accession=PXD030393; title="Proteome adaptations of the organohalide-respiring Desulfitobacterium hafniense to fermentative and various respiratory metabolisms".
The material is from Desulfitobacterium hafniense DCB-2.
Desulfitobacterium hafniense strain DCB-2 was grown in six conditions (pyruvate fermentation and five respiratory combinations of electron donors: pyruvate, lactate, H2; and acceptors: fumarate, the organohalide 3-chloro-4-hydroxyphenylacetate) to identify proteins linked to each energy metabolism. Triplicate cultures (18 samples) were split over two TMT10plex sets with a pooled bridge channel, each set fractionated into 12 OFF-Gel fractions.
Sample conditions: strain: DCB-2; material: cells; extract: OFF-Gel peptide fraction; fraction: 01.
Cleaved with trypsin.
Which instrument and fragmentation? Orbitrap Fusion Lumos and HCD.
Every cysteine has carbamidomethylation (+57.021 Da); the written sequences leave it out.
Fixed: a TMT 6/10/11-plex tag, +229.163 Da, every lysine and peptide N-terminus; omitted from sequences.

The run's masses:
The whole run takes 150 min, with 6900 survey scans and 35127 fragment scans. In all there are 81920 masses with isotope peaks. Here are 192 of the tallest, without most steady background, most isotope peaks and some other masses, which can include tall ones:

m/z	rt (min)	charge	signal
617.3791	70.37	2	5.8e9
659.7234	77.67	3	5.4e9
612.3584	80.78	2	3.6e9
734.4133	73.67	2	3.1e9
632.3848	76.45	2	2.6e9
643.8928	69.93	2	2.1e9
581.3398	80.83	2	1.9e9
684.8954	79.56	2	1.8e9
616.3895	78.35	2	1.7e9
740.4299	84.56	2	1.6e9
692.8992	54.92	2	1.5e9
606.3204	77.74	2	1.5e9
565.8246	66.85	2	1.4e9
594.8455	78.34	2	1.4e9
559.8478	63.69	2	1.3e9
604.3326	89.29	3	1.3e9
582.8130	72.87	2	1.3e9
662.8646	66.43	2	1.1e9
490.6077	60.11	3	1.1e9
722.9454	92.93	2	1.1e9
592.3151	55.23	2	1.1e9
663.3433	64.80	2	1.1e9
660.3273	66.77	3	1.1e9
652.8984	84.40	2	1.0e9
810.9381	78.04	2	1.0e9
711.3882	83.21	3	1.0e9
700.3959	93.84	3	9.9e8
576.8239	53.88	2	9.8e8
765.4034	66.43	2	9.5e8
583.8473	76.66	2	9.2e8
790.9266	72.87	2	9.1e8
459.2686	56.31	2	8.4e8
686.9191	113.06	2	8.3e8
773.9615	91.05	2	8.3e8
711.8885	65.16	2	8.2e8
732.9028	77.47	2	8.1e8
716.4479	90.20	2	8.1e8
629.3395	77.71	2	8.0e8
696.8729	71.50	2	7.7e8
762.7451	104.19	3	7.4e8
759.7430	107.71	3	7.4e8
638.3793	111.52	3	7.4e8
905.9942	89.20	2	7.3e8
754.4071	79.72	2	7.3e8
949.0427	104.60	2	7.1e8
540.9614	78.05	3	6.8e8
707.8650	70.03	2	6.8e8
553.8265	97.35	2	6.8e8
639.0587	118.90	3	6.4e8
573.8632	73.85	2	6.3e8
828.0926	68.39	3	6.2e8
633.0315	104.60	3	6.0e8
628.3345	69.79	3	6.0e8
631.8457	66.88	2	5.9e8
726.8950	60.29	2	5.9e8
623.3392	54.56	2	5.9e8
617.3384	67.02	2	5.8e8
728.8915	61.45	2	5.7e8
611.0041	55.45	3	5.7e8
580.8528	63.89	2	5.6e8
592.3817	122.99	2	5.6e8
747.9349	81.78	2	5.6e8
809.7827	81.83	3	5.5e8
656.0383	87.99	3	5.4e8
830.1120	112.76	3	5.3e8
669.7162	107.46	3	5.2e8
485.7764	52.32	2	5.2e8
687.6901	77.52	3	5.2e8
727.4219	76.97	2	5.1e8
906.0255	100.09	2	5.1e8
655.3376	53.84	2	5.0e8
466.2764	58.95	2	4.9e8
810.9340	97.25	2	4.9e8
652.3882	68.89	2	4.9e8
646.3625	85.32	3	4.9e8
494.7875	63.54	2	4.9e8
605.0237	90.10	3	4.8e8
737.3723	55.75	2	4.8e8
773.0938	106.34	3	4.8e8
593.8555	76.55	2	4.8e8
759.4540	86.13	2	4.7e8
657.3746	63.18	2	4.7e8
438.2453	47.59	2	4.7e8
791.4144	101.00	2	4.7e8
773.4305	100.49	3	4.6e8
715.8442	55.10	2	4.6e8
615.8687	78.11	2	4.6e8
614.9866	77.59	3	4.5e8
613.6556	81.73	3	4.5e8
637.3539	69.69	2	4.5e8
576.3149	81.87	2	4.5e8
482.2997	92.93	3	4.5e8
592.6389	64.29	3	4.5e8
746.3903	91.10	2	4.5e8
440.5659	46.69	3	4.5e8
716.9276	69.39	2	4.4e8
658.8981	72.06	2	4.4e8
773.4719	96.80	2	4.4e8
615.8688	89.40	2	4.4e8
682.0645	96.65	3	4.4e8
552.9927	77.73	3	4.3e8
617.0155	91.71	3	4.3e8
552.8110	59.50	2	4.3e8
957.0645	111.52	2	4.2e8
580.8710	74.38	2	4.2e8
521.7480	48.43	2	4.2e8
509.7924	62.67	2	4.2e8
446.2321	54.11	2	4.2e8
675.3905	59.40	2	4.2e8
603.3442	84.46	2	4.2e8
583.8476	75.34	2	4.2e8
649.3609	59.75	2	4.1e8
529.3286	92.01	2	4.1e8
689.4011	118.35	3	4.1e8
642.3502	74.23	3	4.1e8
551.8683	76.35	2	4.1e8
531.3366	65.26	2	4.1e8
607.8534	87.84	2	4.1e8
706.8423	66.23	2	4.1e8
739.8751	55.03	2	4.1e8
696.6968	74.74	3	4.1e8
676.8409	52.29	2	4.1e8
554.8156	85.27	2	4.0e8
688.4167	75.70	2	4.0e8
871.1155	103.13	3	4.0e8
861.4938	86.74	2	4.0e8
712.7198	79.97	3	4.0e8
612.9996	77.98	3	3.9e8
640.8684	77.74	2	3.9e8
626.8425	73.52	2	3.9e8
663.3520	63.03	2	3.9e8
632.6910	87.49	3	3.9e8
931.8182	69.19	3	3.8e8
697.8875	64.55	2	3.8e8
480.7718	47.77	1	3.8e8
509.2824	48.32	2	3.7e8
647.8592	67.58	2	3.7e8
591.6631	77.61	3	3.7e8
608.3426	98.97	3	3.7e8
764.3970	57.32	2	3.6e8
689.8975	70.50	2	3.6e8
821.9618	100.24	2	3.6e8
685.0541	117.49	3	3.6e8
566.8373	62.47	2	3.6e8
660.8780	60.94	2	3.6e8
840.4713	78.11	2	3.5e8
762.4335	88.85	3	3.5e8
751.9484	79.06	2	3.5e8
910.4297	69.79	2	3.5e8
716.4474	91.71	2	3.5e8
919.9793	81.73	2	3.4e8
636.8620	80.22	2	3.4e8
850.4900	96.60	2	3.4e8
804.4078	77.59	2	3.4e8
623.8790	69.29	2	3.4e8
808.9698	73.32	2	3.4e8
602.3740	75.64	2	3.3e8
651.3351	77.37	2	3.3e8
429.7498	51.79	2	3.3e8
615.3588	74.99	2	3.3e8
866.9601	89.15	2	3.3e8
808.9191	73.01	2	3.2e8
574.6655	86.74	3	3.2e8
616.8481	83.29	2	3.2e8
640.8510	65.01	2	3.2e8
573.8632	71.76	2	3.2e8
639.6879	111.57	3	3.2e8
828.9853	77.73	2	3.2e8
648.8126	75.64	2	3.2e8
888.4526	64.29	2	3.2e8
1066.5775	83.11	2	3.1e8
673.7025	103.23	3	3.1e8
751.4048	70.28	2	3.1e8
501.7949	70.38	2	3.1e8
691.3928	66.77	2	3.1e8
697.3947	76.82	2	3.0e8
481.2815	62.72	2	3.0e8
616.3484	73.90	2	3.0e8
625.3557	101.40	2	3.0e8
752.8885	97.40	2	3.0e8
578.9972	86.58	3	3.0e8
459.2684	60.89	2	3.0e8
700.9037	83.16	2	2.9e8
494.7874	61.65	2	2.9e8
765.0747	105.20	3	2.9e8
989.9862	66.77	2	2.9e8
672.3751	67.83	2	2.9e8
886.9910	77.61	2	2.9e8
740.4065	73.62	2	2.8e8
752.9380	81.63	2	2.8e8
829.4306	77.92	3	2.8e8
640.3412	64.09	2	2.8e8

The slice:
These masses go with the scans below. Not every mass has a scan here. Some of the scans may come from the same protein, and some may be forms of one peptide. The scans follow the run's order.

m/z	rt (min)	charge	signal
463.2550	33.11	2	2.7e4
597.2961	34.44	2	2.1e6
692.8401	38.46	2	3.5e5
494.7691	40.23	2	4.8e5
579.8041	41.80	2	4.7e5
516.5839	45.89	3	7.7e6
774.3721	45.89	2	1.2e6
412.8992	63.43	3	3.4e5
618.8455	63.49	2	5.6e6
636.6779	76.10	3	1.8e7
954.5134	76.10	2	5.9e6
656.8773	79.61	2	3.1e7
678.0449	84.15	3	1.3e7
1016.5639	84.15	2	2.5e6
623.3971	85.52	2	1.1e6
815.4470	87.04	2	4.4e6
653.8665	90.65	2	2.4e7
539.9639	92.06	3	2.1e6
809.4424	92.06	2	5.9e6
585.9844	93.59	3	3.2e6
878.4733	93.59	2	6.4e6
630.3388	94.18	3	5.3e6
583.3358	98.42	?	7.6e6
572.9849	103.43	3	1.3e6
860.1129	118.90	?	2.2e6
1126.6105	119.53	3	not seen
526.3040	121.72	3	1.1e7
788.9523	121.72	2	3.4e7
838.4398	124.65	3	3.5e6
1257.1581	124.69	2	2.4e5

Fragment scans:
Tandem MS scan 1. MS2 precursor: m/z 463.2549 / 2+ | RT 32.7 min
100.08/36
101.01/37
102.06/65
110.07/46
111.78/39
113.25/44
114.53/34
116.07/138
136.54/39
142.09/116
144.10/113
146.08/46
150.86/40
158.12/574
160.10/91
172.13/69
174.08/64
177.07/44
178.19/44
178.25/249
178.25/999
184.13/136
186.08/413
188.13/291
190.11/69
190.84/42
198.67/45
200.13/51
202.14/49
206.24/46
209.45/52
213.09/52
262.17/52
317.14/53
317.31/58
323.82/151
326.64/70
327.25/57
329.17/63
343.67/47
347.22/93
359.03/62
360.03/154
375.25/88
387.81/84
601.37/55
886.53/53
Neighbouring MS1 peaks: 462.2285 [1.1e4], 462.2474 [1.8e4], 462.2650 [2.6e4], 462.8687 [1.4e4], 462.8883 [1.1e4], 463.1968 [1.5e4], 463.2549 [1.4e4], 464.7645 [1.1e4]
Leading candidate: not identified

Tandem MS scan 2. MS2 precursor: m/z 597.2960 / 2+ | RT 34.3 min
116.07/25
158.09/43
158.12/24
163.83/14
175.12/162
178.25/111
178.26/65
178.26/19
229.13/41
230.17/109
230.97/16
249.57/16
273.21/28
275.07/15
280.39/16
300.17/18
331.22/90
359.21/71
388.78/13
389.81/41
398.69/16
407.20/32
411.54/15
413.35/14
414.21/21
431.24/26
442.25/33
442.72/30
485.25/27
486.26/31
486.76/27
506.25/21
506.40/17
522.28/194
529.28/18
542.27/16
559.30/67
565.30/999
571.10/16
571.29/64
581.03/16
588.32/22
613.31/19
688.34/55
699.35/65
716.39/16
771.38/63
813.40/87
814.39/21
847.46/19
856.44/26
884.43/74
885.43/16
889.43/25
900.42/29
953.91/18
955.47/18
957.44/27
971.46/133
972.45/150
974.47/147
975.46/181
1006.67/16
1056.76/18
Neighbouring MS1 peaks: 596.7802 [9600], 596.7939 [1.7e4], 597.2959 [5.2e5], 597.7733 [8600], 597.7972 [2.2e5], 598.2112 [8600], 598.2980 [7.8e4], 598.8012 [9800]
Leading candidate: EM(ox)EQNAAR, 0.99
Fragment assignments:
y1 +R 175.12
y4 +NAA 431.24
y5 +Q 559.30
y6 +E 688.34
b1 +E 359.21
b2 +M(ox) 506.25
y1-NH3 158.09
y2-NH3 229.13
y3-NH3 300.17
y4-NH3 414.21
y5-NH3 542.27
y7-CH4SO 771.38
b2-CH4SO 442.25
b3-CH4SO 571.29
b4-CH4SO 699.35
b5-CH4SO 813.40
b6-CH4SO 884.43
b7-CH4SO 955.47
a1 331.22
precursor-CH4SO^2 565.30
cleaved tag 230.17

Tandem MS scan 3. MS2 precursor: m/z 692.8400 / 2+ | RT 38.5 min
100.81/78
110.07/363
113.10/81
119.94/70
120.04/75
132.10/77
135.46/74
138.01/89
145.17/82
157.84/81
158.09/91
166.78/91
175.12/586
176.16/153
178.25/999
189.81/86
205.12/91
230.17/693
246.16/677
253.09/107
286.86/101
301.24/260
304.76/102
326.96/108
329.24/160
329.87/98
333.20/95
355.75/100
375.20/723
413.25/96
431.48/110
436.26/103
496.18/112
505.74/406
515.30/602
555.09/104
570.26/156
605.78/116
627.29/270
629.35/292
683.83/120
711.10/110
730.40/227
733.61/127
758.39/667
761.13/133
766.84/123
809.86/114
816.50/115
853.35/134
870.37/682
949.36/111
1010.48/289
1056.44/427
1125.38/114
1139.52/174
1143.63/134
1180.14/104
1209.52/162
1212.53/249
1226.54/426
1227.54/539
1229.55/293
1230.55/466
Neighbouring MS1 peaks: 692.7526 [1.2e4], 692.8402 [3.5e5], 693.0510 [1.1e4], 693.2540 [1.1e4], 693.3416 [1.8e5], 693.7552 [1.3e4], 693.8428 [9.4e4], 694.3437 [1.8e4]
Leading candidate: VADNEHDEAR, 0.99
Fragment assignments:
y1 +R 175.12
y2 +A 246.16
y3 +E 375.20
y5 +HD 627.29
y7 +NE 870.37
y9 +AD 1056.44
b1 +V 329.24
b3 +AD 515.30
b4 +N 629.35
b5 +E 758.39
b7 +HD 1010.48
b7^2 505.74
b8 +E 1139.52
b8^2 570.26
b9^2 +A 605.78
y1-NH3 158.09
y7-NH3 853.35
a1 301.24
a5 730.40
precursor-H2O^2 683.83
int. HD 253.09
int. DNEH 496.18
immonium H 110.07
cleaved tag 230.17

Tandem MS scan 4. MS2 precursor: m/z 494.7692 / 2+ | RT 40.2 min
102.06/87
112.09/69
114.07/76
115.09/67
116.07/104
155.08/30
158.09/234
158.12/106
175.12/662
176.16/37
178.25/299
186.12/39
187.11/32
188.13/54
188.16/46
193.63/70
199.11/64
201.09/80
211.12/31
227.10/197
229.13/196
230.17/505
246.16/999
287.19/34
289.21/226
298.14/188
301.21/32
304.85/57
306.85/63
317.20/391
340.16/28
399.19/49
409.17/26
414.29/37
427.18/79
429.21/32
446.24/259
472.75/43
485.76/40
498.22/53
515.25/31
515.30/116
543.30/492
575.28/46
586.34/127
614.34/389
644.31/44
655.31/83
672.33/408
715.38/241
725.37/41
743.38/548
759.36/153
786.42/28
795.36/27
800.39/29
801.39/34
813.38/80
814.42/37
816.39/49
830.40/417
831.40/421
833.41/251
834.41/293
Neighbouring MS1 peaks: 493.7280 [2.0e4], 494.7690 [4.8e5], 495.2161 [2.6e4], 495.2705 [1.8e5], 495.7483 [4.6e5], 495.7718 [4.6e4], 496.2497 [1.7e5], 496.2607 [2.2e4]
Leading candidate: SPEAEAR, 0.99
Fragment assignments:
y1 +R 175.12
y2 +A 246.16
y4 +AE 446.24
y5 +E 575.28
y6 +P 672.33
b1 +S 317.20
b3 +PE 543.30
b4 +A 614.34
b5 +E 743.38
b6 +A 814.42
y1-NH3 158.09
y2-NH3 229.13
y4-NH3 429.21
y6-NH3 655.31
b5-H2O 725.37
a1 289.21
a3 515.30
a4 586.34
a5 715.38
a6 786.42
precursor-H2O^2 485.76
int. PE-CO 199.11
int. EA 201.09
int. PE 227.10
int. PEA 298.14
int. PEAE 427.18
int. PEAEA 498.22
immonium E 102.06
immonium R-NH3 112.09
cleaved tag 230.17

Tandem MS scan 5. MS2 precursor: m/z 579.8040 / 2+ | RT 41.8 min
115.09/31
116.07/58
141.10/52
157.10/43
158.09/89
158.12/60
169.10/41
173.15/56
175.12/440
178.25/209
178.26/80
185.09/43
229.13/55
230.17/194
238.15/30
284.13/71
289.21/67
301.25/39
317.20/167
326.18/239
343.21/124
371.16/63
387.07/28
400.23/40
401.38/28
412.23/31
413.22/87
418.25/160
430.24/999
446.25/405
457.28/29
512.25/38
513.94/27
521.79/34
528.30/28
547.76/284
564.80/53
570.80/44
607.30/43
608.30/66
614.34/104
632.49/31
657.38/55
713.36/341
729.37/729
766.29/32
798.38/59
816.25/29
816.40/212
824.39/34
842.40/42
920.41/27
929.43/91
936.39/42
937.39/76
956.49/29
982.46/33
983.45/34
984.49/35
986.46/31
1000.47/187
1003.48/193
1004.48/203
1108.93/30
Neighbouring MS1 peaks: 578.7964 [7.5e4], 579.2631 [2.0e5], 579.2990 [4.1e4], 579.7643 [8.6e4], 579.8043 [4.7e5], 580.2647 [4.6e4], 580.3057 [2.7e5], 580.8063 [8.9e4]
Leading candidate: SEPADSPAR, 0.99
Fragment assignments:
y1 +R 175.12
y3 +PA 343.21
y4 +S 430.24
y7 +PAD 713.36
y8 +E 842.40
b1 +S 317.20
b2 +E 446.25
b4 +PA 614.34
b5 +D 729.37
b6 +S 816.40
b8 +PA 984.49
y1-NH3 158.09
y2-NH3 229.13
y3-NH3 326.18
y4-H2O 412.23
y4-NH3 413.22
y8-H2O 824.39
b6-H2O 798.38
a1 289.21
a2 418.25
a8 956.49
precursor-H2O^2 570.80
int. PA-CO 141.10
int. SP-CO 157.10
int. PA 169.10
int. SP 185.09
int. PAD 284.13
int. PADS 371.16
cleaved tag 230.17

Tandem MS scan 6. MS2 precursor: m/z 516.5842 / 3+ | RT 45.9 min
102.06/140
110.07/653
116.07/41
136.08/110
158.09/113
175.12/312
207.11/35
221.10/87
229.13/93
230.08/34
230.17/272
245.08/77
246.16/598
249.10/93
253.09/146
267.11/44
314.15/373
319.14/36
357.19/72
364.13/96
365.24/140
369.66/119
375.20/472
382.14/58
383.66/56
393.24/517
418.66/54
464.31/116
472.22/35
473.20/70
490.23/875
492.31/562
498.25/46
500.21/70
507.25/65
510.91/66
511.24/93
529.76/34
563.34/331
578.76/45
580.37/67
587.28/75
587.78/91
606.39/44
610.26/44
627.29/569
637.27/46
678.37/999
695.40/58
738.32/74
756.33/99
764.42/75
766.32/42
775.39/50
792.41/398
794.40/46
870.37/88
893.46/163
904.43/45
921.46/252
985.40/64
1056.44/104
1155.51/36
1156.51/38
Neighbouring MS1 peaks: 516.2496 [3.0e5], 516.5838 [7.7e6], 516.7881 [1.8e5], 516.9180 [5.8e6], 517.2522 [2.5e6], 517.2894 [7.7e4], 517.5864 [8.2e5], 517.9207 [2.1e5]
Relative to scan 3, the neutral mass is about 163.07 Da heavier. Shared peaks include scan 3's y1, y2, y3, y5, y7 and y9. Shifted by that mass, divided by the ion's charge: that scan's b1 to 492.31 (b2 here), b3 to 678.37 (b4 here), b4 to 792.41 (b5 here), b5 to 921.46 (b6 here), b7^2 to 587.28 (b8^2 here).
Leading candidate: YVADNEHDEAR, 0.99
Fragment assignments:
y1 +R 175.12
y2 +A 246.16
y3 +E 375.20
y4 +D 490.23
y5 +H 627.29
y5^2 314.15
y6 +E 756.33
y7 +N 870.37
y8 +D 985.40
y9 +A 1056.44
y10 +V 1155.51
b1 +Y 393.24
b2 +V 492.31
b3 +A 563.34
b4 +D 678.37
b5 +N 792.41
b6 +E 921.46
b7^2 +H 529.76
b8^2 +D 587.28
y1-NH3 158.09
y2-NH3 229.13
y3-H2O 357.19
y4-H2O 472.22
y4-NH3 473.20
y5-NH3 610.26
y6-H2O 738.32
y6-H2O^2 369.66
b5-NH3 775.39
b6-NH3 904.43
b8-NH3 1156.51
b8-NH3^2 578.76
a1 365.24
a2 464.31
a5 764.42
a6 893.46
precursor-NH3^3 510.91
int. DN 230.08
int. DE 245.08
int. EH-H2O 249.10
int. HD 253.09
int. EH 267.11
int. EHD-H2O 364.13
int. EHD 382.14
immonium E 102.06
immonium H 110.07
immonium Y 136.08
cleaved tag 230.17
precursor-NH3^3 iso1 511.24
b8^2 iso1 587.78

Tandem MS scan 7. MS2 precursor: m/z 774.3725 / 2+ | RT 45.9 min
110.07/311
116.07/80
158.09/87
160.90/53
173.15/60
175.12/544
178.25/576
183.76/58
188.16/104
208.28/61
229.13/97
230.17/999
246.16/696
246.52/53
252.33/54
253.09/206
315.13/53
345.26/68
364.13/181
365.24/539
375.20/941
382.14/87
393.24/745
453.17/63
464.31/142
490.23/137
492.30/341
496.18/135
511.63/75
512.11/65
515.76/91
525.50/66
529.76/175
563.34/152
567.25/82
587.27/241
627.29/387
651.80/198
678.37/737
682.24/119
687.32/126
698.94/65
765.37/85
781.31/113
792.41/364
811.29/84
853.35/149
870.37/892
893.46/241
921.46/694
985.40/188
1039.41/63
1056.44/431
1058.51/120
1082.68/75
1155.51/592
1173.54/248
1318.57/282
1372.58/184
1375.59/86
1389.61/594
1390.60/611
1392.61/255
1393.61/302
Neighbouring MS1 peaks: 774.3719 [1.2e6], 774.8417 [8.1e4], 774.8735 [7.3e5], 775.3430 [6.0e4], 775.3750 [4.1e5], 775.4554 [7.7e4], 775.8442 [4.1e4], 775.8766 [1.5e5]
Same neutral mass as scan 6, at another charge and at about the same time. The peaks in common include scan 6's y2, y3, y4, y5, y7, y8, y9 and y10.
Leading candidate: YVADNEHDEAR, 0.99
Fragment assignments:
y1 +R 175.12
y2 +A 246.16
y3 +E 375.20
y4 +D 490.23
y5 +H 627.29
y7 +NE 870.37
y8 +D 985.40
y9 +A 1056.44
y10 +V 1155.51
b1 +Y 393.24
b2 +V 492.30
b3 +A 563.34
b4 +D 678.37
b5 +N 792.41
b6 +E 921.46
b7 +H 1058.51
b7^2 529.76
b8 +D 1173.54
b8^2 587.27
b9^2 +E 651.80
b10^2 +A 687.32
y1-NH3 158.09
y2-NH3 229.13
y7-NH3 853.35
y9-NH3 1039.41
a1 365.24
a2 464.31
a6 893.46
precursor-H2O^2 765.37
int. HD 253.09
int. EHD-H2O 364.13
int. EHD 382.14
int. HDEA 453.17
int. DNEH 496.18
immonium H 110.07
cleaved tag 230.17

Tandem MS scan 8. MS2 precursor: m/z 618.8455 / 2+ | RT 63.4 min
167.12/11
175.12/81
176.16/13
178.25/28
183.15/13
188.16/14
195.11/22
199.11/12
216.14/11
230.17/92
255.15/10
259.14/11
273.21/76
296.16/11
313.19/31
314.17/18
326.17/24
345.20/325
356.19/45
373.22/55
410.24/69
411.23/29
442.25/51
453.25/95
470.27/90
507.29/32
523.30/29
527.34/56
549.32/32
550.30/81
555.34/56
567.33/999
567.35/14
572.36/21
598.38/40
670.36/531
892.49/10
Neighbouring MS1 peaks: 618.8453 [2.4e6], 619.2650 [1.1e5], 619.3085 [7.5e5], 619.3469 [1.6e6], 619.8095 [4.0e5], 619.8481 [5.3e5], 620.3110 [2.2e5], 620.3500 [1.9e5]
Leading candidate: DPIDPPPTR, 0.99
Fragment assignments:
y1 +R 175.12
y3 +PT 373.22
y4 +P 470.27
y5 +P 567.33
y8 +PID 892.49
b1 +D 345.20
b2 +P 442.25
b3 +I 555.34
b4 +D 670.36
y2-NH3 259.14
y3-NH3 356.19
y4-NH3 453.25
y5-H2O 549.32
y5-NH3 550.30
a3 527.34
int. PP-CO 167.12
int. PP 195.11
int. PT 199.11
int. PPT 296.16
int. PID 326.17
cleaved tag 230.17

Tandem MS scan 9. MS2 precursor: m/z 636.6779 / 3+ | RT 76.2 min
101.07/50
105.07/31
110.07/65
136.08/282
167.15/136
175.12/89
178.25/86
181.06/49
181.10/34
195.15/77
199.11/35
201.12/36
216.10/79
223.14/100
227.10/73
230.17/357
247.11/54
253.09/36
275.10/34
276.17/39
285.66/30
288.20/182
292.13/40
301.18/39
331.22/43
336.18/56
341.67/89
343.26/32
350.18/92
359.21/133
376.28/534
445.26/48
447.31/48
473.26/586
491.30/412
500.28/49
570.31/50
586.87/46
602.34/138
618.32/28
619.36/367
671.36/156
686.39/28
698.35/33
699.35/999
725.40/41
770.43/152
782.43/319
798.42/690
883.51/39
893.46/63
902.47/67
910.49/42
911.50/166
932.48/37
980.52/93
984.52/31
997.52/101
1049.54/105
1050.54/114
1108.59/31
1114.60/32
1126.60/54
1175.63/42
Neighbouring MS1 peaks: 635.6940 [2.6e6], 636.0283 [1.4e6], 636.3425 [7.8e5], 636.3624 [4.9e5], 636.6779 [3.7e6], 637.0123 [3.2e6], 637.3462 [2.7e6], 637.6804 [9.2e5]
Leading candidate: ENPEVLSQYQDK, 0.99
Fragment assignments:
y1 +K 376.28
y2 +D 491.30
y3 +Q 619.36
y4 +Y 782.43
y5 +Q 910.49
y6 +S 997.52
b1 +E 359.21
b2 +N 473.26
b3 +P 570.31
b4 +E 699.35
b5 +V 798.42
b6 +L 911.50
b8 +SQ 1126.60
y3-NH3 602.34
y3-H2O^2 301.18
y5-NH3 893.46
b7-H2O 980.52
b8-H2O 1108.59
a1 331.22
a2 445.26
a4 671.36
a5 770.43
a6 883.51
int. PE-CO 199.11
int. LS 201.12
int. SQ 216.10
int. PE 227.10
int. QY 292.13
immonium Q 101.07
immonium Y 136.08
cleaved tag 230.17

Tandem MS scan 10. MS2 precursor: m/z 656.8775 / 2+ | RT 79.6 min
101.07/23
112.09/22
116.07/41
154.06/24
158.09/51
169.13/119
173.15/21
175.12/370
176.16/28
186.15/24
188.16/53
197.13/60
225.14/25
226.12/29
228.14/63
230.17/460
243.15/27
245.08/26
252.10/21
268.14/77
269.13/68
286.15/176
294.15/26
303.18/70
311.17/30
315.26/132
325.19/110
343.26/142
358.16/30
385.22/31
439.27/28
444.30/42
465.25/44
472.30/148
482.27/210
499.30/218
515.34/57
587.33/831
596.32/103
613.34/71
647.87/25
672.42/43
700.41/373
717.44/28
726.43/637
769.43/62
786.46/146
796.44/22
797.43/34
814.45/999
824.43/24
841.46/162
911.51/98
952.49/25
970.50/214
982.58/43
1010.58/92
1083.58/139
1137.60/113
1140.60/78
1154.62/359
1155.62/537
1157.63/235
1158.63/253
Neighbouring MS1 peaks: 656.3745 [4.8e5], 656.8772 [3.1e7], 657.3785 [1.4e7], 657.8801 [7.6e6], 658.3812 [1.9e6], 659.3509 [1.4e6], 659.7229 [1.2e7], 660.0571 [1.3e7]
Leading candidate: LEDLNPVQR, 0.99
Fragment assignments:
y1 +R 175.12
y2 +Q 303.18
y4 +PV 499.30
y5 +N 613.34
y6 +L 726.43
y7 +D 841.46
y8 +E 970.50
b1 +L 343.26
b2 +E 472.30
b3 +D 587.33
b4 +L 700.41
b5 +N 814.45
b6 +P 911.51
b7 +V 1010.58
y1-NH3 158.09
y2-NH3 286.15
y3-NH3 385.22
y4-NH3 482.27
y5-NH3 596.32
y7-NH3 824.43
y8-H2O 952.49
b5-H2O 796.44
b5-NH3 797.43
a1 315.26
a2 444.30
a4 672.42
a5 786.46
a7 982.58
precursor-H2O^2 647.87
int. PV-CO 169.13
int. PV 197.13
int. LN 228.14
int. ED 245.08
int. NPV 311.17
int. LNP 325.19
int. EDL 358.16
immonium Q 101.07
immonium R-NH3 112.09
cleaved tag 230.17

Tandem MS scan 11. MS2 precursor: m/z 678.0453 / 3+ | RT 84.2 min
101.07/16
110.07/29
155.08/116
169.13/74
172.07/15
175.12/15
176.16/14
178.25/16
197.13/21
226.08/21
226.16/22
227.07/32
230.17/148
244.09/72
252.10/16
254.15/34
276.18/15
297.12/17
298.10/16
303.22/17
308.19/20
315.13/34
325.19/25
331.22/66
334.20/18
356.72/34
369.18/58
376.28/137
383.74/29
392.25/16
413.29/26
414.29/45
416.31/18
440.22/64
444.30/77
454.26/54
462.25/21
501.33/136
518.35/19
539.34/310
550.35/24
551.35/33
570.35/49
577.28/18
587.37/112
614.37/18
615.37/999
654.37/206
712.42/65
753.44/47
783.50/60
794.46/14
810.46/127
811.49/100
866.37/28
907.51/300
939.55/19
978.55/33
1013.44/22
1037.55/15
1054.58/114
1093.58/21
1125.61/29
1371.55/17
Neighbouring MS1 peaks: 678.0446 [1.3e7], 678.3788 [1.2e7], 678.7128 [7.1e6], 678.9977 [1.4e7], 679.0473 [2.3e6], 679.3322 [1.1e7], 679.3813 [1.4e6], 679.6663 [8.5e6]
Leading candidate: TIGNPVQDAPGVDYK, 0.99
Fragment assignments:
y1 +K 376.28
y2 +Y 539.34
y3 +D 654.37
y4 +V 753.44
y5 +G 810.46
y6 +P 907.51
y6^2 454.26
y7 +A 978.55
y8 +D 1093.58
b1 +T 331.22
b2 +I 444.30
b3 +G 501.33
b4 +N 615.37
b5 +P 712.42
b6 +V 811.49
b7 +Q 939.55
b8 +D 1054.58
b9 +A 1125.61
b6-NH3 794.46
b8-NH3 1037.55
a1 303.22
a2 416.31
a4 587.37
a6 783.50
int. PG 155.08
int. PV-CO 169.13
int. GN 172.07
int. PV 197.13
int. QD 244.09
int. PGV 254.15
int. QDA 315.13
int. PVQ 325.19
int. PGVD 369.18
int. PVQD 440.22
immonium Q 101.07
cleaved tag 230.17
Another precursor seems to contribute: LAHLGGEDFSSDDTWR [z=3] - y1 175.12, b2 414.29, y3 462.25, b3 551.35, y4 577.28, y7 866.37, y8 1013.44, y12 1371.55

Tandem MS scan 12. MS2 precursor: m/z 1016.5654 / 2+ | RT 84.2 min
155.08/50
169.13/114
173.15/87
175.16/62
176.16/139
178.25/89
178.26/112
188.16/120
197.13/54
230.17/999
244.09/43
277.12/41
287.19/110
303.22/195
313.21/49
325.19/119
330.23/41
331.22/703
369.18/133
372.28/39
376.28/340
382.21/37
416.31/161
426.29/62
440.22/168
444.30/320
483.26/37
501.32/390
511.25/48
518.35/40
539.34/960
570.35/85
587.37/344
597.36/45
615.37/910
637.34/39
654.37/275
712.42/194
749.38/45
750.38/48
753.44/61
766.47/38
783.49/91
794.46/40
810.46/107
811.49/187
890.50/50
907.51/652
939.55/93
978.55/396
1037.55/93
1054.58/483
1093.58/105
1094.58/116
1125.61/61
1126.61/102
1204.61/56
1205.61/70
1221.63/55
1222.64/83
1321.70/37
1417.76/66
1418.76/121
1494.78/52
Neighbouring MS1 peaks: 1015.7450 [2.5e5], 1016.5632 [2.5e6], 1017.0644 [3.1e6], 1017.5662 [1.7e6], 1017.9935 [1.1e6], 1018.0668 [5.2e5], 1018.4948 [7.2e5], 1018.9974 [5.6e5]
Same neutral mass as scan 11, at another charge and at about the same time. The peaks in common include scan 11's y1, y2, y3, y4, y5, y6, y7 and y8.
Leading candidate: TIGNPVQDAPGVDYK, 0.99
Fragment assignments:
y1 +K 376.28
y2 +Y 539.34
y3 +D 654.37
y4 +V 753.44
y5 +G 810.46
y6 +P 907.51
y7 +A 978.55
y8 +D 1093.58
y9 +Q 1221.63
y11 +PV 1417.76
b1 +T 331.22
b2 +I 444.30
b3 +G 501.32
b4 +N 615.37
b5 +P 712.42
b6 +V 811.49
b7 +Q 939.55
b8 +D 1054.58
b9 +A 1125.61
y3-NH3 637.34
y9-NH3 1204.61
b2-H2O 426.29
b4-H2O 597.36
b6-NH3 794.46
b8-NH3 1037.55
a1 303.22
a2 416.31
a4 587.37
a6 783.49
int. PG 155.08
int. PV-CO 169.13
int. PV 197.13
int. QD 244.09
int. PVQ 325.19
int. PGVD 369.18
int. IGNP 382.21
int. PVQD 440.22
int. PVQDA 511.25
cleaved tag 230.17
y8 iso1 1094.58
y9-NH3 iso1 1205.61

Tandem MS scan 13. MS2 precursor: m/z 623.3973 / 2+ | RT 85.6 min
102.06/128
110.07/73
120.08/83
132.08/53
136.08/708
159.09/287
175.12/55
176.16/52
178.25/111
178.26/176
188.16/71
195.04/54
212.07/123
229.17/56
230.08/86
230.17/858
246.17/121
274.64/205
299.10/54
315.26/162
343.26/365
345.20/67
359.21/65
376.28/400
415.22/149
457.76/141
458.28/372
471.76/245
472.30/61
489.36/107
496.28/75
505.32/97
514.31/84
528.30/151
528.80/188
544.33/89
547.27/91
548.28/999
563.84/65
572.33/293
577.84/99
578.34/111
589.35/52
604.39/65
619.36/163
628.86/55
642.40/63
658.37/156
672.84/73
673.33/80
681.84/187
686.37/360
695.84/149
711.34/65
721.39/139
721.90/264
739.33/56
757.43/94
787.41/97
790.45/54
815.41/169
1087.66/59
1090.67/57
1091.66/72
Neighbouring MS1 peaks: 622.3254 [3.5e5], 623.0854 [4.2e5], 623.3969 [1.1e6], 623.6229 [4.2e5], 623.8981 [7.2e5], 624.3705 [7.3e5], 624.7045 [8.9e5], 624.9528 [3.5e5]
Leading candidate: LIADDIK, 0.90
Fragment assignments:
y1 +K 376.28
y2 +I 489.36
y3 +D 604.39
y5 +AD 790.45
b1 +L 343.26
b4 +IAD 642.40
b5 +D 757.43
a1 315.26
cleaved tag 230.17

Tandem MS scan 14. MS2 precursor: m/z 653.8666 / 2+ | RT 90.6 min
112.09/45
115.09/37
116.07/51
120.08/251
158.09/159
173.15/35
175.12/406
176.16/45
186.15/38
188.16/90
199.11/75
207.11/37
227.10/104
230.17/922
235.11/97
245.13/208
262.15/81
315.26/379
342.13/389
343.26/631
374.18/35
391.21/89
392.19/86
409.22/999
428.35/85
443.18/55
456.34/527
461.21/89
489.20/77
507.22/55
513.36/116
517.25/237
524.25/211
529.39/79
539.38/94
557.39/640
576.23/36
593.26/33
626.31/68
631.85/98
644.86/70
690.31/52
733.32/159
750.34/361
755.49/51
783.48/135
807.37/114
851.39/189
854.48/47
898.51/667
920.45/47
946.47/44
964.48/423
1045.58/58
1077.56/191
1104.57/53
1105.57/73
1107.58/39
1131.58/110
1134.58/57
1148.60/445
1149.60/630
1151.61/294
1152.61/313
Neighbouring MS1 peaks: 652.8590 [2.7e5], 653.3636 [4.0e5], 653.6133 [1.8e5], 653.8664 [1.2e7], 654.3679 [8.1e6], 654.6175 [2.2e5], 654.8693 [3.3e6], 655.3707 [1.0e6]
Leading candidate: LLTPEDFSR, 0.99
Fragment assignments:
y1 +R 175.12
y2 +S 262.15
y3 +F 409.22
y4 +D 524.25
y6 +PE 750.34
y7 +T 851.39
y8 +L 964.48
b1 +L 343.26
b2 +L 456.34
b3 +T 557.39
b5 +PE 783.48
b6 +D 898.51
b7 +F 1045.58
y1-NH3 158.09
y2-NH3 245.13
y3-H2O 391.21
y3-NH3 392.19
y4-NH3 507.22
y6-NH3 733.32
y8-H2O 946.47
b3-H2O 539.38
a1 315.26
a2 428.35
a3 529.39
a5 755.49
precursor-H2O^2 644.86
int. TP 199.11
int. FS-CO 207.11
int. PE 227.10
int. FS 235.11
int. PED 342.13
int. TPED 443.18
int. PEDF 489.20
int. PEDFS 576.23
immonium R-NH3 112.09
immonium F 120.08
cleaved tag 230.17

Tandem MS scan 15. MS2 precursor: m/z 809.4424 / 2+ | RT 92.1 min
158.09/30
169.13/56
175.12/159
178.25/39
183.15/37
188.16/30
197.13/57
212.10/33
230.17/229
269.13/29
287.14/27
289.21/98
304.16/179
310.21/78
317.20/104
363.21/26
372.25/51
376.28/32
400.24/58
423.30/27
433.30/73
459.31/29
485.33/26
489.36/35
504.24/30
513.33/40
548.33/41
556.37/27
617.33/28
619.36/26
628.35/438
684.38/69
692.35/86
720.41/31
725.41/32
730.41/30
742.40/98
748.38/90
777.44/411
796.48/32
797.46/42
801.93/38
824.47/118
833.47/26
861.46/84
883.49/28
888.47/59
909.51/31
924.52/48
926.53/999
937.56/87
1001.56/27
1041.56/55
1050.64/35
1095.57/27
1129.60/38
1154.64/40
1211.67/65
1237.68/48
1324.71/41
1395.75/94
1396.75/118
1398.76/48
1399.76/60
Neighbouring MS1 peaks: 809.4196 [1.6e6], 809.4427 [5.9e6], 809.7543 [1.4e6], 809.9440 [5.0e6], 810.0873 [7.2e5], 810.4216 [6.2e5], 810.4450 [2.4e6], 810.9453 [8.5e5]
Leading candidate: SM(ox)LDPVLLAEER, 0.99
Fragment assignments:
y1 +R 175.12
y2 +E 304.16
y4 +AE 504.24
y5 +L 617.33
y6 +L 730.41
y8 +PV 926.53
y9 +D 1041.56
y10 +L 1154.64
b1 +S 317.20
b4 +M(ox)LD 692.35
b6 +PV 888.47
b7 +L 1001.56
y1-NH3 158.09
y2-NH3 287.14
y8-NH3 909.51
y11-CH4SO 1237.68
b2-CH4SO 400.24
b3-CH4SO 513.33
b4-CH4SO 628.35
b5-CH4SO 725.41
b6-CH4SO 824.47
b7-CH4SO 937.56
b8-CH4SO 1050.64
a1 289.21
precursor-CH4SO^2 777.44
int. PVL 310.21
int. PVLL 423.30
cleaved tag 230.17

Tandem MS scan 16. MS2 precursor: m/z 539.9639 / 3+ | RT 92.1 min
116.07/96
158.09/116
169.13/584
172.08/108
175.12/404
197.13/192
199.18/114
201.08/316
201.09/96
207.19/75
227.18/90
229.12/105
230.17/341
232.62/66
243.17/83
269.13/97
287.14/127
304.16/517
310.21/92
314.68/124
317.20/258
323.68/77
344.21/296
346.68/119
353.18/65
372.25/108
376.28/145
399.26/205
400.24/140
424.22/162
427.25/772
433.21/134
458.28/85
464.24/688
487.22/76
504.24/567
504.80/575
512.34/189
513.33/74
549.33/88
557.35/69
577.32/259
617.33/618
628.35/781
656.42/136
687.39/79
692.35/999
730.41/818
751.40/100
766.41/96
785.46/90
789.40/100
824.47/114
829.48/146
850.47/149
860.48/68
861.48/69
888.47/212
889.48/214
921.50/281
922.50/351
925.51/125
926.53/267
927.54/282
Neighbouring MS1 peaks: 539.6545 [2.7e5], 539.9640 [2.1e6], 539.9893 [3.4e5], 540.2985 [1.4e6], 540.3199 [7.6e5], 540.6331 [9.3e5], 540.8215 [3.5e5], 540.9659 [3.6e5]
Same neutral mass as scan 15, at another charge and at about the same time. Shared peaks include scan 15's b4, b6, y1, y2, y4, y5, y6 and y8.
Leading candidate: SM(ox)LDPVLLAEER, 0.99
Fragment assignments:
y1 +R 175.12
y2 +E 304.16
y3 +E 433.21
y4 +A 504.24
y5 +L 617.33
y6 +L 730.41
y7 +V 829.48
y8 +P 926.53
b1 +S 317.20
b2 +M(ox) 464.24
b3 +L 577.32
b4 +D 692.35
b5 +P 789.40
b6 +V 888.47
y1-NH3 158.09
y2-NH3 287.14
y4-NH3 487.22
b2-CH4SO 400.24
b3-CH4SO 513.33
b4-CH4SO 628.35
b6-CH4SO 824.47
a3 549.33
a6 860.48
int. PV-CO 169.13
int. PV 197.13
int. LL-CO 199.18
int. AE 201.09
int. LL 227.18
int. LD 229.12
int. PVL 310.21
cleaved tag 230.17
a6 iso1 861.48
b6 iso1 889.48
y8 iso1 927.54

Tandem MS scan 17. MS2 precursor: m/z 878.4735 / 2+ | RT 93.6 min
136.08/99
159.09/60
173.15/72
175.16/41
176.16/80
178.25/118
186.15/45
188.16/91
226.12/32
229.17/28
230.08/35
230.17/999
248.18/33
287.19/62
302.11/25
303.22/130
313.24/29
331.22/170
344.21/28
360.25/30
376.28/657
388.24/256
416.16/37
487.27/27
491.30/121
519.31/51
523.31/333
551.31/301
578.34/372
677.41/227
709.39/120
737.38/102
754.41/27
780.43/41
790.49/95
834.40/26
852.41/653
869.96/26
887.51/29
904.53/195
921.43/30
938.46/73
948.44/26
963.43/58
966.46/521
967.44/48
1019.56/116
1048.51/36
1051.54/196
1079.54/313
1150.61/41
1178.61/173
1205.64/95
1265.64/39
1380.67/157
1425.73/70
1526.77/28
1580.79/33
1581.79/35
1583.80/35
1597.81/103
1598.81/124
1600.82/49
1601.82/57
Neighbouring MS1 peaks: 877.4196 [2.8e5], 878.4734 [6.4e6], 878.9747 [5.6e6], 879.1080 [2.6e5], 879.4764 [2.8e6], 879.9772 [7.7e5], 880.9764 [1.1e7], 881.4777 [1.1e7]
Leading candidate: TGYWDNLVSDK, 0.99
Fragment assignments:
y1 +K 376.28
y2 +D 491.30
y3 +S 578.34
y4 +V 677.41
y5 +L 790.49
y6 +N 904.53
y7 +D 1019.56
y8 +W 1205.64
y10 +GY 1425.73
b1 +T 331.22
b2 +G 388.24
b3 +Y 551.31
b4 +W 737.38
b5 +D 852.41
b6 +N 966.46
b7 +L 1079.54
b8 +V 1178.61
b9 +S 1265.64
b10 +D 1380.67
y6-NH3 887.51
b5-H2O 834.40
b6-H2O 948.44
a1 303.22
a2 360.25
a3 523.31
a4 709.39
a6 938.46
a7 1051.54
a8 1150.61
precursor-NH3^2 869.96
int. DN 230.08
int. WD 302.11
int. WDN 416.16
immonium Y 136.08
immonium W 159.09
cleaved tag 230.17

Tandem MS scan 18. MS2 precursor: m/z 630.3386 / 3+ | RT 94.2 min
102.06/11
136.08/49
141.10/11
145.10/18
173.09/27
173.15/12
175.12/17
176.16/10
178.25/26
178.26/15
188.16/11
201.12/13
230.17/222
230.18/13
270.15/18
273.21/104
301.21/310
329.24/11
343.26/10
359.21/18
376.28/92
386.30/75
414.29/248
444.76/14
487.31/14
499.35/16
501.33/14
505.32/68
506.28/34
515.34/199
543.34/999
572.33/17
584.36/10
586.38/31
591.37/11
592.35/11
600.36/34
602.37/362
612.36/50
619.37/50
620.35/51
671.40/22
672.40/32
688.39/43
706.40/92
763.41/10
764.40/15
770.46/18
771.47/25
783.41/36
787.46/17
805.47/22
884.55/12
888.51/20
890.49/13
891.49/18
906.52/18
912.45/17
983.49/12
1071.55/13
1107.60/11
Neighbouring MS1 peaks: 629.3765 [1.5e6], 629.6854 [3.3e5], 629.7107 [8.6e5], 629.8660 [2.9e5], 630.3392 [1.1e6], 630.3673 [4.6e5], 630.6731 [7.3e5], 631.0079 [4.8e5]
Leading candidate: EFLSVTAEYDEK, 0.99
Fragment assignments:
y1 +K 376.28
y2 +E 505.32
y3 +D 620.35
y4 +Y 783.41
y5 +E 912.45
y6 +A 983.49
b1 +E 359.21
b2 +F 506.28
b3 +L 619.37
b4 +S 706.40
b5 +V 805.47
b6 +T 906.52
y2-H2O 487.31
b4-H2O 688.39
b5-H2O 787.46
b6-H2O 888.51
a3 591.37
immonium E 102.06
immonium Y 136.08
cleaved tag 230.17
Another precursor seems to contribute: NEVVVILPAESEK [z=3] - b3 572.33, y3 592.35, b4 671.40, b5 770.46

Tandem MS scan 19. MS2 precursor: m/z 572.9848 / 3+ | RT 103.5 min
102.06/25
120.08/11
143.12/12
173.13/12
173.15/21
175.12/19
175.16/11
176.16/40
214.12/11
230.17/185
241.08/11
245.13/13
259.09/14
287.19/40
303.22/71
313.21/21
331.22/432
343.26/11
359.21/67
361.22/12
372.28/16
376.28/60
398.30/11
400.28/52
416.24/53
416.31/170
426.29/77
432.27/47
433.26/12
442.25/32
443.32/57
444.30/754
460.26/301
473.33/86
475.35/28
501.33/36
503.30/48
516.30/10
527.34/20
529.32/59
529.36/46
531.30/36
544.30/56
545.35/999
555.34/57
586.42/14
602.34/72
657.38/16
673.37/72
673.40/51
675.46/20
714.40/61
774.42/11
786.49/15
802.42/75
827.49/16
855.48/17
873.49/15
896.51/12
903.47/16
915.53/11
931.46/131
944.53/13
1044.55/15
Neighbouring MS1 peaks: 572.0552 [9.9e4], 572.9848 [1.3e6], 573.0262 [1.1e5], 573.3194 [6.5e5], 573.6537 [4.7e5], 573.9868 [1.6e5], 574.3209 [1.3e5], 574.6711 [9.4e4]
Leading candidate: TAEAAEEIVAAAVSR, 0.90 or TEAAAEEIVAAAVSR, 0.10
Fragment assignments (first sequence):
y1 +R 175.12
y3 +VS 361.22
y5 +AA 503.30
y7 +VA 673.40
y8 +I 786.49
y9 +E 915.53
b1 +T 331.22
b3 +AE 531.30
b4 +A 602.34
b5 +A 673.37
b6 +E 802.42
b7 +E 931.46
b8 +I 1044.55
y2-NH3 245.13
a1 303.22
a6 774.42
a7 903.47
int. AAA 214.12
immonium E 102.06
cleaved tag 230.17

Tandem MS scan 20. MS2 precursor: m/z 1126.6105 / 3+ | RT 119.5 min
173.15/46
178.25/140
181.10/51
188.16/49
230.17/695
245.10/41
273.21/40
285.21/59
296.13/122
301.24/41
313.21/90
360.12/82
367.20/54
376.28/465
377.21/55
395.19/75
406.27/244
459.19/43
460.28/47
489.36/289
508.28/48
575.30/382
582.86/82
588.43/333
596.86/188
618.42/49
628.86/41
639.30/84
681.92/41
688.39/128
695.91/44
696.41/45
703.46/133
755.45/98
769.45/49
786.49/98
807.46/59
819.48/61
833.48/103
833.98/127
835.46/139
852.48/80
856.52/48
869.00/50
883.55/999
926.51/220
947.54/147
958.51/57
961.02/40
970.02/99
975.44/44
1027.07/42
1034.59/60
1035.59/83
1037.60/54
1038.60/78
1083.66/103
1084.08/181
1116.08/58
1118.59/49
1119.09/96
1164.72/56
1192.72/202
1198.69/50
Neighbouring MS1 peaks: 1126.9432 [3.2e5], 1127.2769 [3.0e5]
Leading candidate: M(ox)FDLFKPTFQADSLDSIPM(ox)DVLK, 0.99
Fragment assignments:
y1 +K 376.28
y2 +L 489.36
y3 +V 588.43
y4 +D 703.46
y6 +PM(ox) 947.54
y10^2 688.39
b1 +M(ox) 377.21
b3 +FD 639.30
b6^2 +LFK 628.86
b12^2 958.51
b15^2 +SLD 1116.08
y5-CH4SO 786.49
y6-CH4SO 883.55
y8-CH4SO 1083.66
y9-CH4SO 1198.69
b2-CH4SO 460.28
b3-CH4SO 575.30
b5-CH4SO 835.46
b6-CH4SO 1192.72
int. PM(ox)D 360.12
int. PM(ox)DV 459.19
int. LFK 618.42
cleaved tag 230.17

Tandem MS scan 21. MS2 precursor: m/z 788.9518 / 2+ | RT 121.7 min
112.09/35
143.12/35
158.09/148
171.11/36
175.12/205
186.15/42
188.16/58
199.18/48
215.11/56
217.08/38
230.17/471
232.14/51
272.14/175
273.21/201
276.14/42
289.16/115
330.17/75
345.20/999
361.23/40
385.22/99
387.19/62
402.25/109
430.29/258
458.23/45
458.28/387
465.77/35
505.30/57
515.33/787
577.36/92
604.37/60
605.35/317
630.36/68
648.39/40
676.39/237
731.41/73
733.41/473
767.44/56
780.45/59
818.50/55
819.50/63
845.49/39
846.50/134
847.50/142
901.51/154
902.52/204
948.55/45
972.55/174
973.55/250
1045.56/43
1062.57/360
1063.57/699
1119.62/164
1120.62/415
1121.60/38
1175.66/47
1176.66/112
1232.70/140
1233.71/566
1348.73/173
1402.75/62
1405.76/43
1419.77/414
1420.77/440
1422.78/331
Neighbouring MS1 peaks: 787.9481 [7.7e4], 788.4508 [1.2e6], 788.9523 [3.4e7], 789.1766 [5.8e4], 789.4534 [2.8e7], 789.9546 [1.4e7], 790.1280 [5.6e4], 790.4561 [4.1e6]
Leading candidate: DIFAGITDIIGGR, 0.99
Fragment assignments:
y1 +R 175.12
y2 +G 232.14
y3 +G 289.16
y4 +I 402.25
y5 +I 515.33
y6 +D 630.36
y7 +T 731.41
y9 +GI 901.51
y10 +A 972.55
y11 +F 1119.62
y12 +I 1232.70
b1 +D 345.20
b2 +I 458.28
b3 +F 605.35
b4 +A 676.39
b5 +G 733.41
b6 +I 846.50
b8 +TD 1062.57
b9 +I 1175.66
y1-NH3 158.09
y2-NH3 215.11
y3-NH3 272.14
y4-NH3 385.22
a2 430.29
a3 577.36
a4 648.39
a6 818.50
int. GI-CO 143.12
int. GI 171.11
int. TD 217.08
int. FAG 276.14
int. ITD 330.17
int. GITD 387.19
immonium R-NH3 112.09
cleaved tag 230.17
b6 iso1 847.50

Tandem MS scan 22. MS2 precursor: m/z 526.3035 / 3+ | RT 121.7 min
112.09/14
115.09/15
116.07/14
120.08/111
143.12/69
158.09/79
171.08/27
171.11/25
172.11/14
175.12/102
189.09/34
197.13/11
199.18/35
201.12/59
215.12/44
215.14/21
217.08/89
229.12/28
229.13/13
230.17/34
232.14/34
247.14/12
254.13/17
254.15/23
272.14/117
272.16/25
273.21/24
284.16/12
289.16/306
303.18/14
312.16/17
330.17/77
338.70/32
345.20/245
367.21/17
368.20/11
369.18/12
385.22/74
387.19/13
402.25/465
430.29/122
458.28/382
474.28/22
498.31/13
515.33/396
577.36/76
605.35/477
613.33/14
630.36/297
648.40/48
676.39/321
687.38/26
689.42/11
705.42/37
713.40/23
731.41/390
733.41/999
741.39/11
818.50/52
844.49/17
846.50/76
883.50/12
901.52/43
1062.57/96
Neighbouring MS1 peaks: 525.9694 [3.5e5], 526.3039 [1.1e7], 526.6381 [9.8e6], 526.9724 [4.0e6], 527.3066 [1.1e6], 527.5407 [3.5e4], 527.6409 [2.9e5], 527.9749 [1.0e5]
Same neutral mass as scan 21, at another charge and at about the same time. Shared peaks include scan 21's y1, y2, y3, y4, y5, y6, y7 and y9.
Leading candidate: DIFAGITDIIGGR, 0.99
Fragment assignments:
y1 +R 175.12
y2 +G 232.14
y3 +G 289.16
y4 +I 402.25
y5 +I 515.33
y6 +D 630.36
y7 +T 731.41
y8 +I 844.49
y9 +G 901.52
b1 +D 345.20
b2 +I 458.28
b3 +F 605.35
b4 +A 676.39
b5 +G 733.41
b6 +I 846.50
b8 +TD 1062.57
y1-NH3 158.09
y2-NH3 215.12
y3-NH3 272.14
y4-NH3 385.22
y5-NH3 498.31
y6-NH3 613.33
y7-H2O 713.40
y9-H2O 883.50
a2 430.29
a3 577.36
a4 648.40
a5 705.42
a6 818.50
int. GI-CO 143.12
int. GI 171.11
int. TD-CO 189.09
int. IT-H2O 197.13
int. DI-CO 201.12
int. IT 215.14
int. TD 217.08
int. DI 229.12
int. GIT-H2O 254.15
int. GIT 272.16
int. ITD-H2O 312.16
int. ITD 330.17
int. GITD 387.19
immonium R-NH3 112.09
immonium F 120.08
cleaved tag 230.17

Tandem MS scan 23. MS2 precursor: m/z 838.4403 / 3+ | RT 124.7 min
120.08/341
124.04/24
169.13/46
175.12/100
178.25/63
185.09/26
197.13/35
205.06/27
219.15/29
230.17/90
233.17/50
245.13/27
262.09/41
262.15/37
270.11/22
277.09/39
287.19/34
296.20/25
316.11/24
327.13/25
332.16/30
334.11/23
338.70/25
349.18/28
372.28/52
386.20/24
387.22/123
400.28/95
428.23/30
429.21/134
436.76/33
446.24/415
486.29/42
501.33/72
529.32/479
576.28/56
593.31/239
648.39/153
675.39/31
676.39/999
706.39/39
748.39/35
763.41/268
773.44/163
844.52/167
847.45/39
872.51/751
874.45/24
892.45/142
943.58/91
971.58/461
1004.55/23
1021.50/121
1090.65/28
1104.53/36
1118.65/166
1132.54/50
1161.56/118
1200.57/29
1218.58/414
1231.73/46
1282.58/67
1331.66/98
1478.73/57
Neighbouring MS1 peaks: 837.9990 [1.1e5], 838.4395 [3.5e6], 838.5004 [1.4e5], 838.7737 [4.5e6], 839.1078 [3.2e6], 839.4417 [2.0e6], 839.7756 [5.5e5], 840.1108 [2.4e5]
Leading candidate: GLEFPVVFLGGM(ox)EEGIFPSSR, 0.99
Fragment assignments:
y1 +R 175.12
y2 +S 262.15
y3 +S 349.18
y4 +P 446.24
y5 +F 593.31
y6 +I 706.39
y7 +G 763.41
y8 +E 892.45
y9 +E 1021.50
y12 +GGM(ox) 1282.58
b1 +G 287.19
b2 +L 400.28
b3 +E 529.32
b4 +F 676.39
b5 +P 773.44
b6 +V 872.51
b7 +V 971.58
b8 +F 1118.65
b9 +L 1231.73
y2-NH3 245.13
y3-NH3 332.16
y4-H2O 428.23
y4-NH3 429.21
y5-NH3 576.28
y8-H2O 874.45
y10-CH4SO 1104.53
y11-CH4SO 1161.56
y12-CH4SO 1218.58
y13-CH4SO 1331.66
y14-CH4SO 1478.73
a2 372.28
a3 501.33
a4 648.39
a6 844.52
a7 943.58
a8 1090.65
int. PV-CO 169.13
int. PS 185.09
int. PV 197.13
int. GM(ox) 205.06
int. GGM(ox) 262.09
int. M(ox)E 277.09
int. PVV 296.20
int. EEG 316.11
int. GM(ox)E 334.11
immonium F 120.08
cleaved tag 230.17

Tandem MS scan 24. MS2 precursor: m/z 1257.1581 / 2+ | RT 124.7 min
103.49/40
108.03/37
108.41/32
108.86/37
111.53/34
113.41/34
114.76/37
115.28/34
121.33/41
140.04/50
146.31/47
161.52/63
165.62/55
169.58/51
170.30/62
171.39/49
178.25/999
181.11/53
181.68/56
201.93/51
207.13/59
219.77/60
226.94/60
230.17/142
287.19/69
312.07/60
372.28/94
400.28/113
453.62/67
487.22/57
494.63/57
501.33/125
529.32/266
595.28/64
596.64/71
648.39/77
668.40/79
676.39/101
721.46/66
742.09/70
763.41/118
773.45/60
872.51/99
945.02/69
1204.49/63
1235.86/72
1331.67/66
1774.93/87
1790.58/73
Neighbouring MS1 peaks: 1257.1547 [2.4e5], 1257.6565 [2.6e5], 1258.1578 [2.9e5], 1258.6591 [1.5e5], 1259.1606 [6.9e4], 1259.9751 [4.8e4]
The same neutral mass as scan 23, in a different charge state and at about the same time. Shared peaks include scan 23's b1, b2, b3, b4, b5, b6 and y7.
Leading candidate: GLEFPVVFLGGM(ox)EEGIFPSSR, 0.90
Fragment assignments:
y7 763.41
b1 +G 287.19
b2 +L 400.28
b3 +E 529.32
b4 +F 676.39
b5 +P 773.45
b6 +V 872.51
y13-CH4SO 1331.67
a2 372.28
a3 501.33
a4 648.39
cleaved tag 230.17

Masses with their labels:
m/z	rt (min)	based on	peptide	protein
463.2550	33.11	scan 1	unlabelled	-
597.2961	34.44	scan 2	EM(ox)EQNAAR	Dhaf_3855
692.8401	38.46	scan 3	VADNEHDEAR	ATP-dependent DNA helicase (B8FP41)
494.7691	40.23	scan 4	SPEAEAR	ATP-dependent DNA helicase (B8FP41)
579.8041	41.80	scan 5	SEPADSPAR	ABC-type phosphate transport system periplasmic component-like protein (B8FRB3)
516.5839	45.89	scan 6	YVADNEHDEAR	ATP-dependent DNA helicase (B8FP41)
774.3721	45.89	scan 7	YVADNEHDEAR	ATP-dependent DNA helicase (B8FP41)
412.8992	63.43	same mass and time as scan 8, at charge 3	DPIDPPPTR	ATP-dependent DNA helicase (B8FP41)
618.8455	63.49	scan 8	DPIDPPPTR	ATP-dependent DNA helicase (B8FP41)
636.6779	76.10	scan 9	ENPEVLSQYQDK	ATP-dependent DNA helicase (B8FP41)
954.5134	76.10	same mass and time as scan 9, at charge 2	ENPEVLSQYQDK	ATP-dependent DNA helicase (B8FP41)
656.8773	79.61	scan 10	LEDLNPVQR	ATP-dependent DNA helicase (B8FP41)
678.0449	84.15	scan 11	TIGNPVQDAPGVDYK	ATP-dependent DNA helicase (B8FP41)
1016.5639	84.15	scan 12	TIGNPVQDAPGVDYK	ATP-dependent DNA helicase (B8FP41)
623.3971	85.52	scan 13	LIADDIK	ABC-type phosphate transport system periplasmic component-like protein (B8FRB3)
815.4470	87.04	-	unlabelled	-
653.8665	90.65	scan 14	LLTPEDFSR	ATP-dependent DNA helicase (B8FP41)
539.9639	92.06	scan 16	SM(ox)LDPVLLAEER	ATP-dependent DNA helicase (B8FP41)
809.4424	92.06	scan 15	SM(ox)LDPVLLAEER	ATP-dependent DNA helicase (B8FP41)
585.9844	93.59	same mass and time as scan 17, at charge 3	TGYWDNLVSDK	ATP-dependent DNA helicase (B8FP41)
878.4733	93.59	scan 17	TGYWDNLVSDK	ATP-dependent DNA helicase (B8FP41)
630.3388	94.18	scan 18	EFLSVTAEYDEK	ATP-dependent DNA helicase (B8FP41)
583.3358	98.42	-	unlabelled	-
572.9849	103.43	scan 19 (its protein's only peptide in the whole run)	TAEAAEEIVAAAVSR	histidine kinase (B8FXM5) (rests on one peptide)
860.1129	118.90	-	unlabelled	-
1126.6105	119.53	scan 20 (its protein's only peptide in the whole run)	M(ox)FDLFKPTFQADSLDSIPM(ox)DVLK	HAD superfamily (Subfamily IIIA) phosphatase, TIGR01668 (B8FQ95) (rests on one peptide)
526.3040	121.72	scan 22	DIFAGITDIIGGR	Dhaf_3855
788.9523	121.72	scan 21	DIFAGITDIIGGR	Dhaf_3855
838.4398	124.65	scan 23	GLEFPVVFLGGM(ox)EEGIFPSSR	ATP-dependent DNA helicase (B8FP41)
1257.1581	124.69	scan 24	GLEFPVVFLGGM(ox)EEGIFPSSR	ATP-dependent DNA helicase (B8FP41)

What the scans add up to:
- Scans 2, 21 and 22: 2 peptides of UPF0145 protein Dhaf_3855 (Dhaf_3855, B8FS83). These scans cover residues 34-46 and 64-71 of its 106 residues.
- Scans 3, 4, 6, 7, 8, 9, 10, 11, 12, 14, 15, 16, 17, 18, 23 and 24: 12 peptides of ATP-dependent DNA helicase (Dhaf_1514, B8FP41). These scans cover residues 4-12, 150-158, 200-211, 319-329, 488-505, 511-522, 576-608, 657-665 and 693-707 of its 755 residues.
- Scans 5 and 13: 2 peptides of ABC-type phosphate transport system periplasmic component-like protein (Dhaf_1989, B8FRB3). These scans cover residues 255-263 and 493-499 of its 630 residues.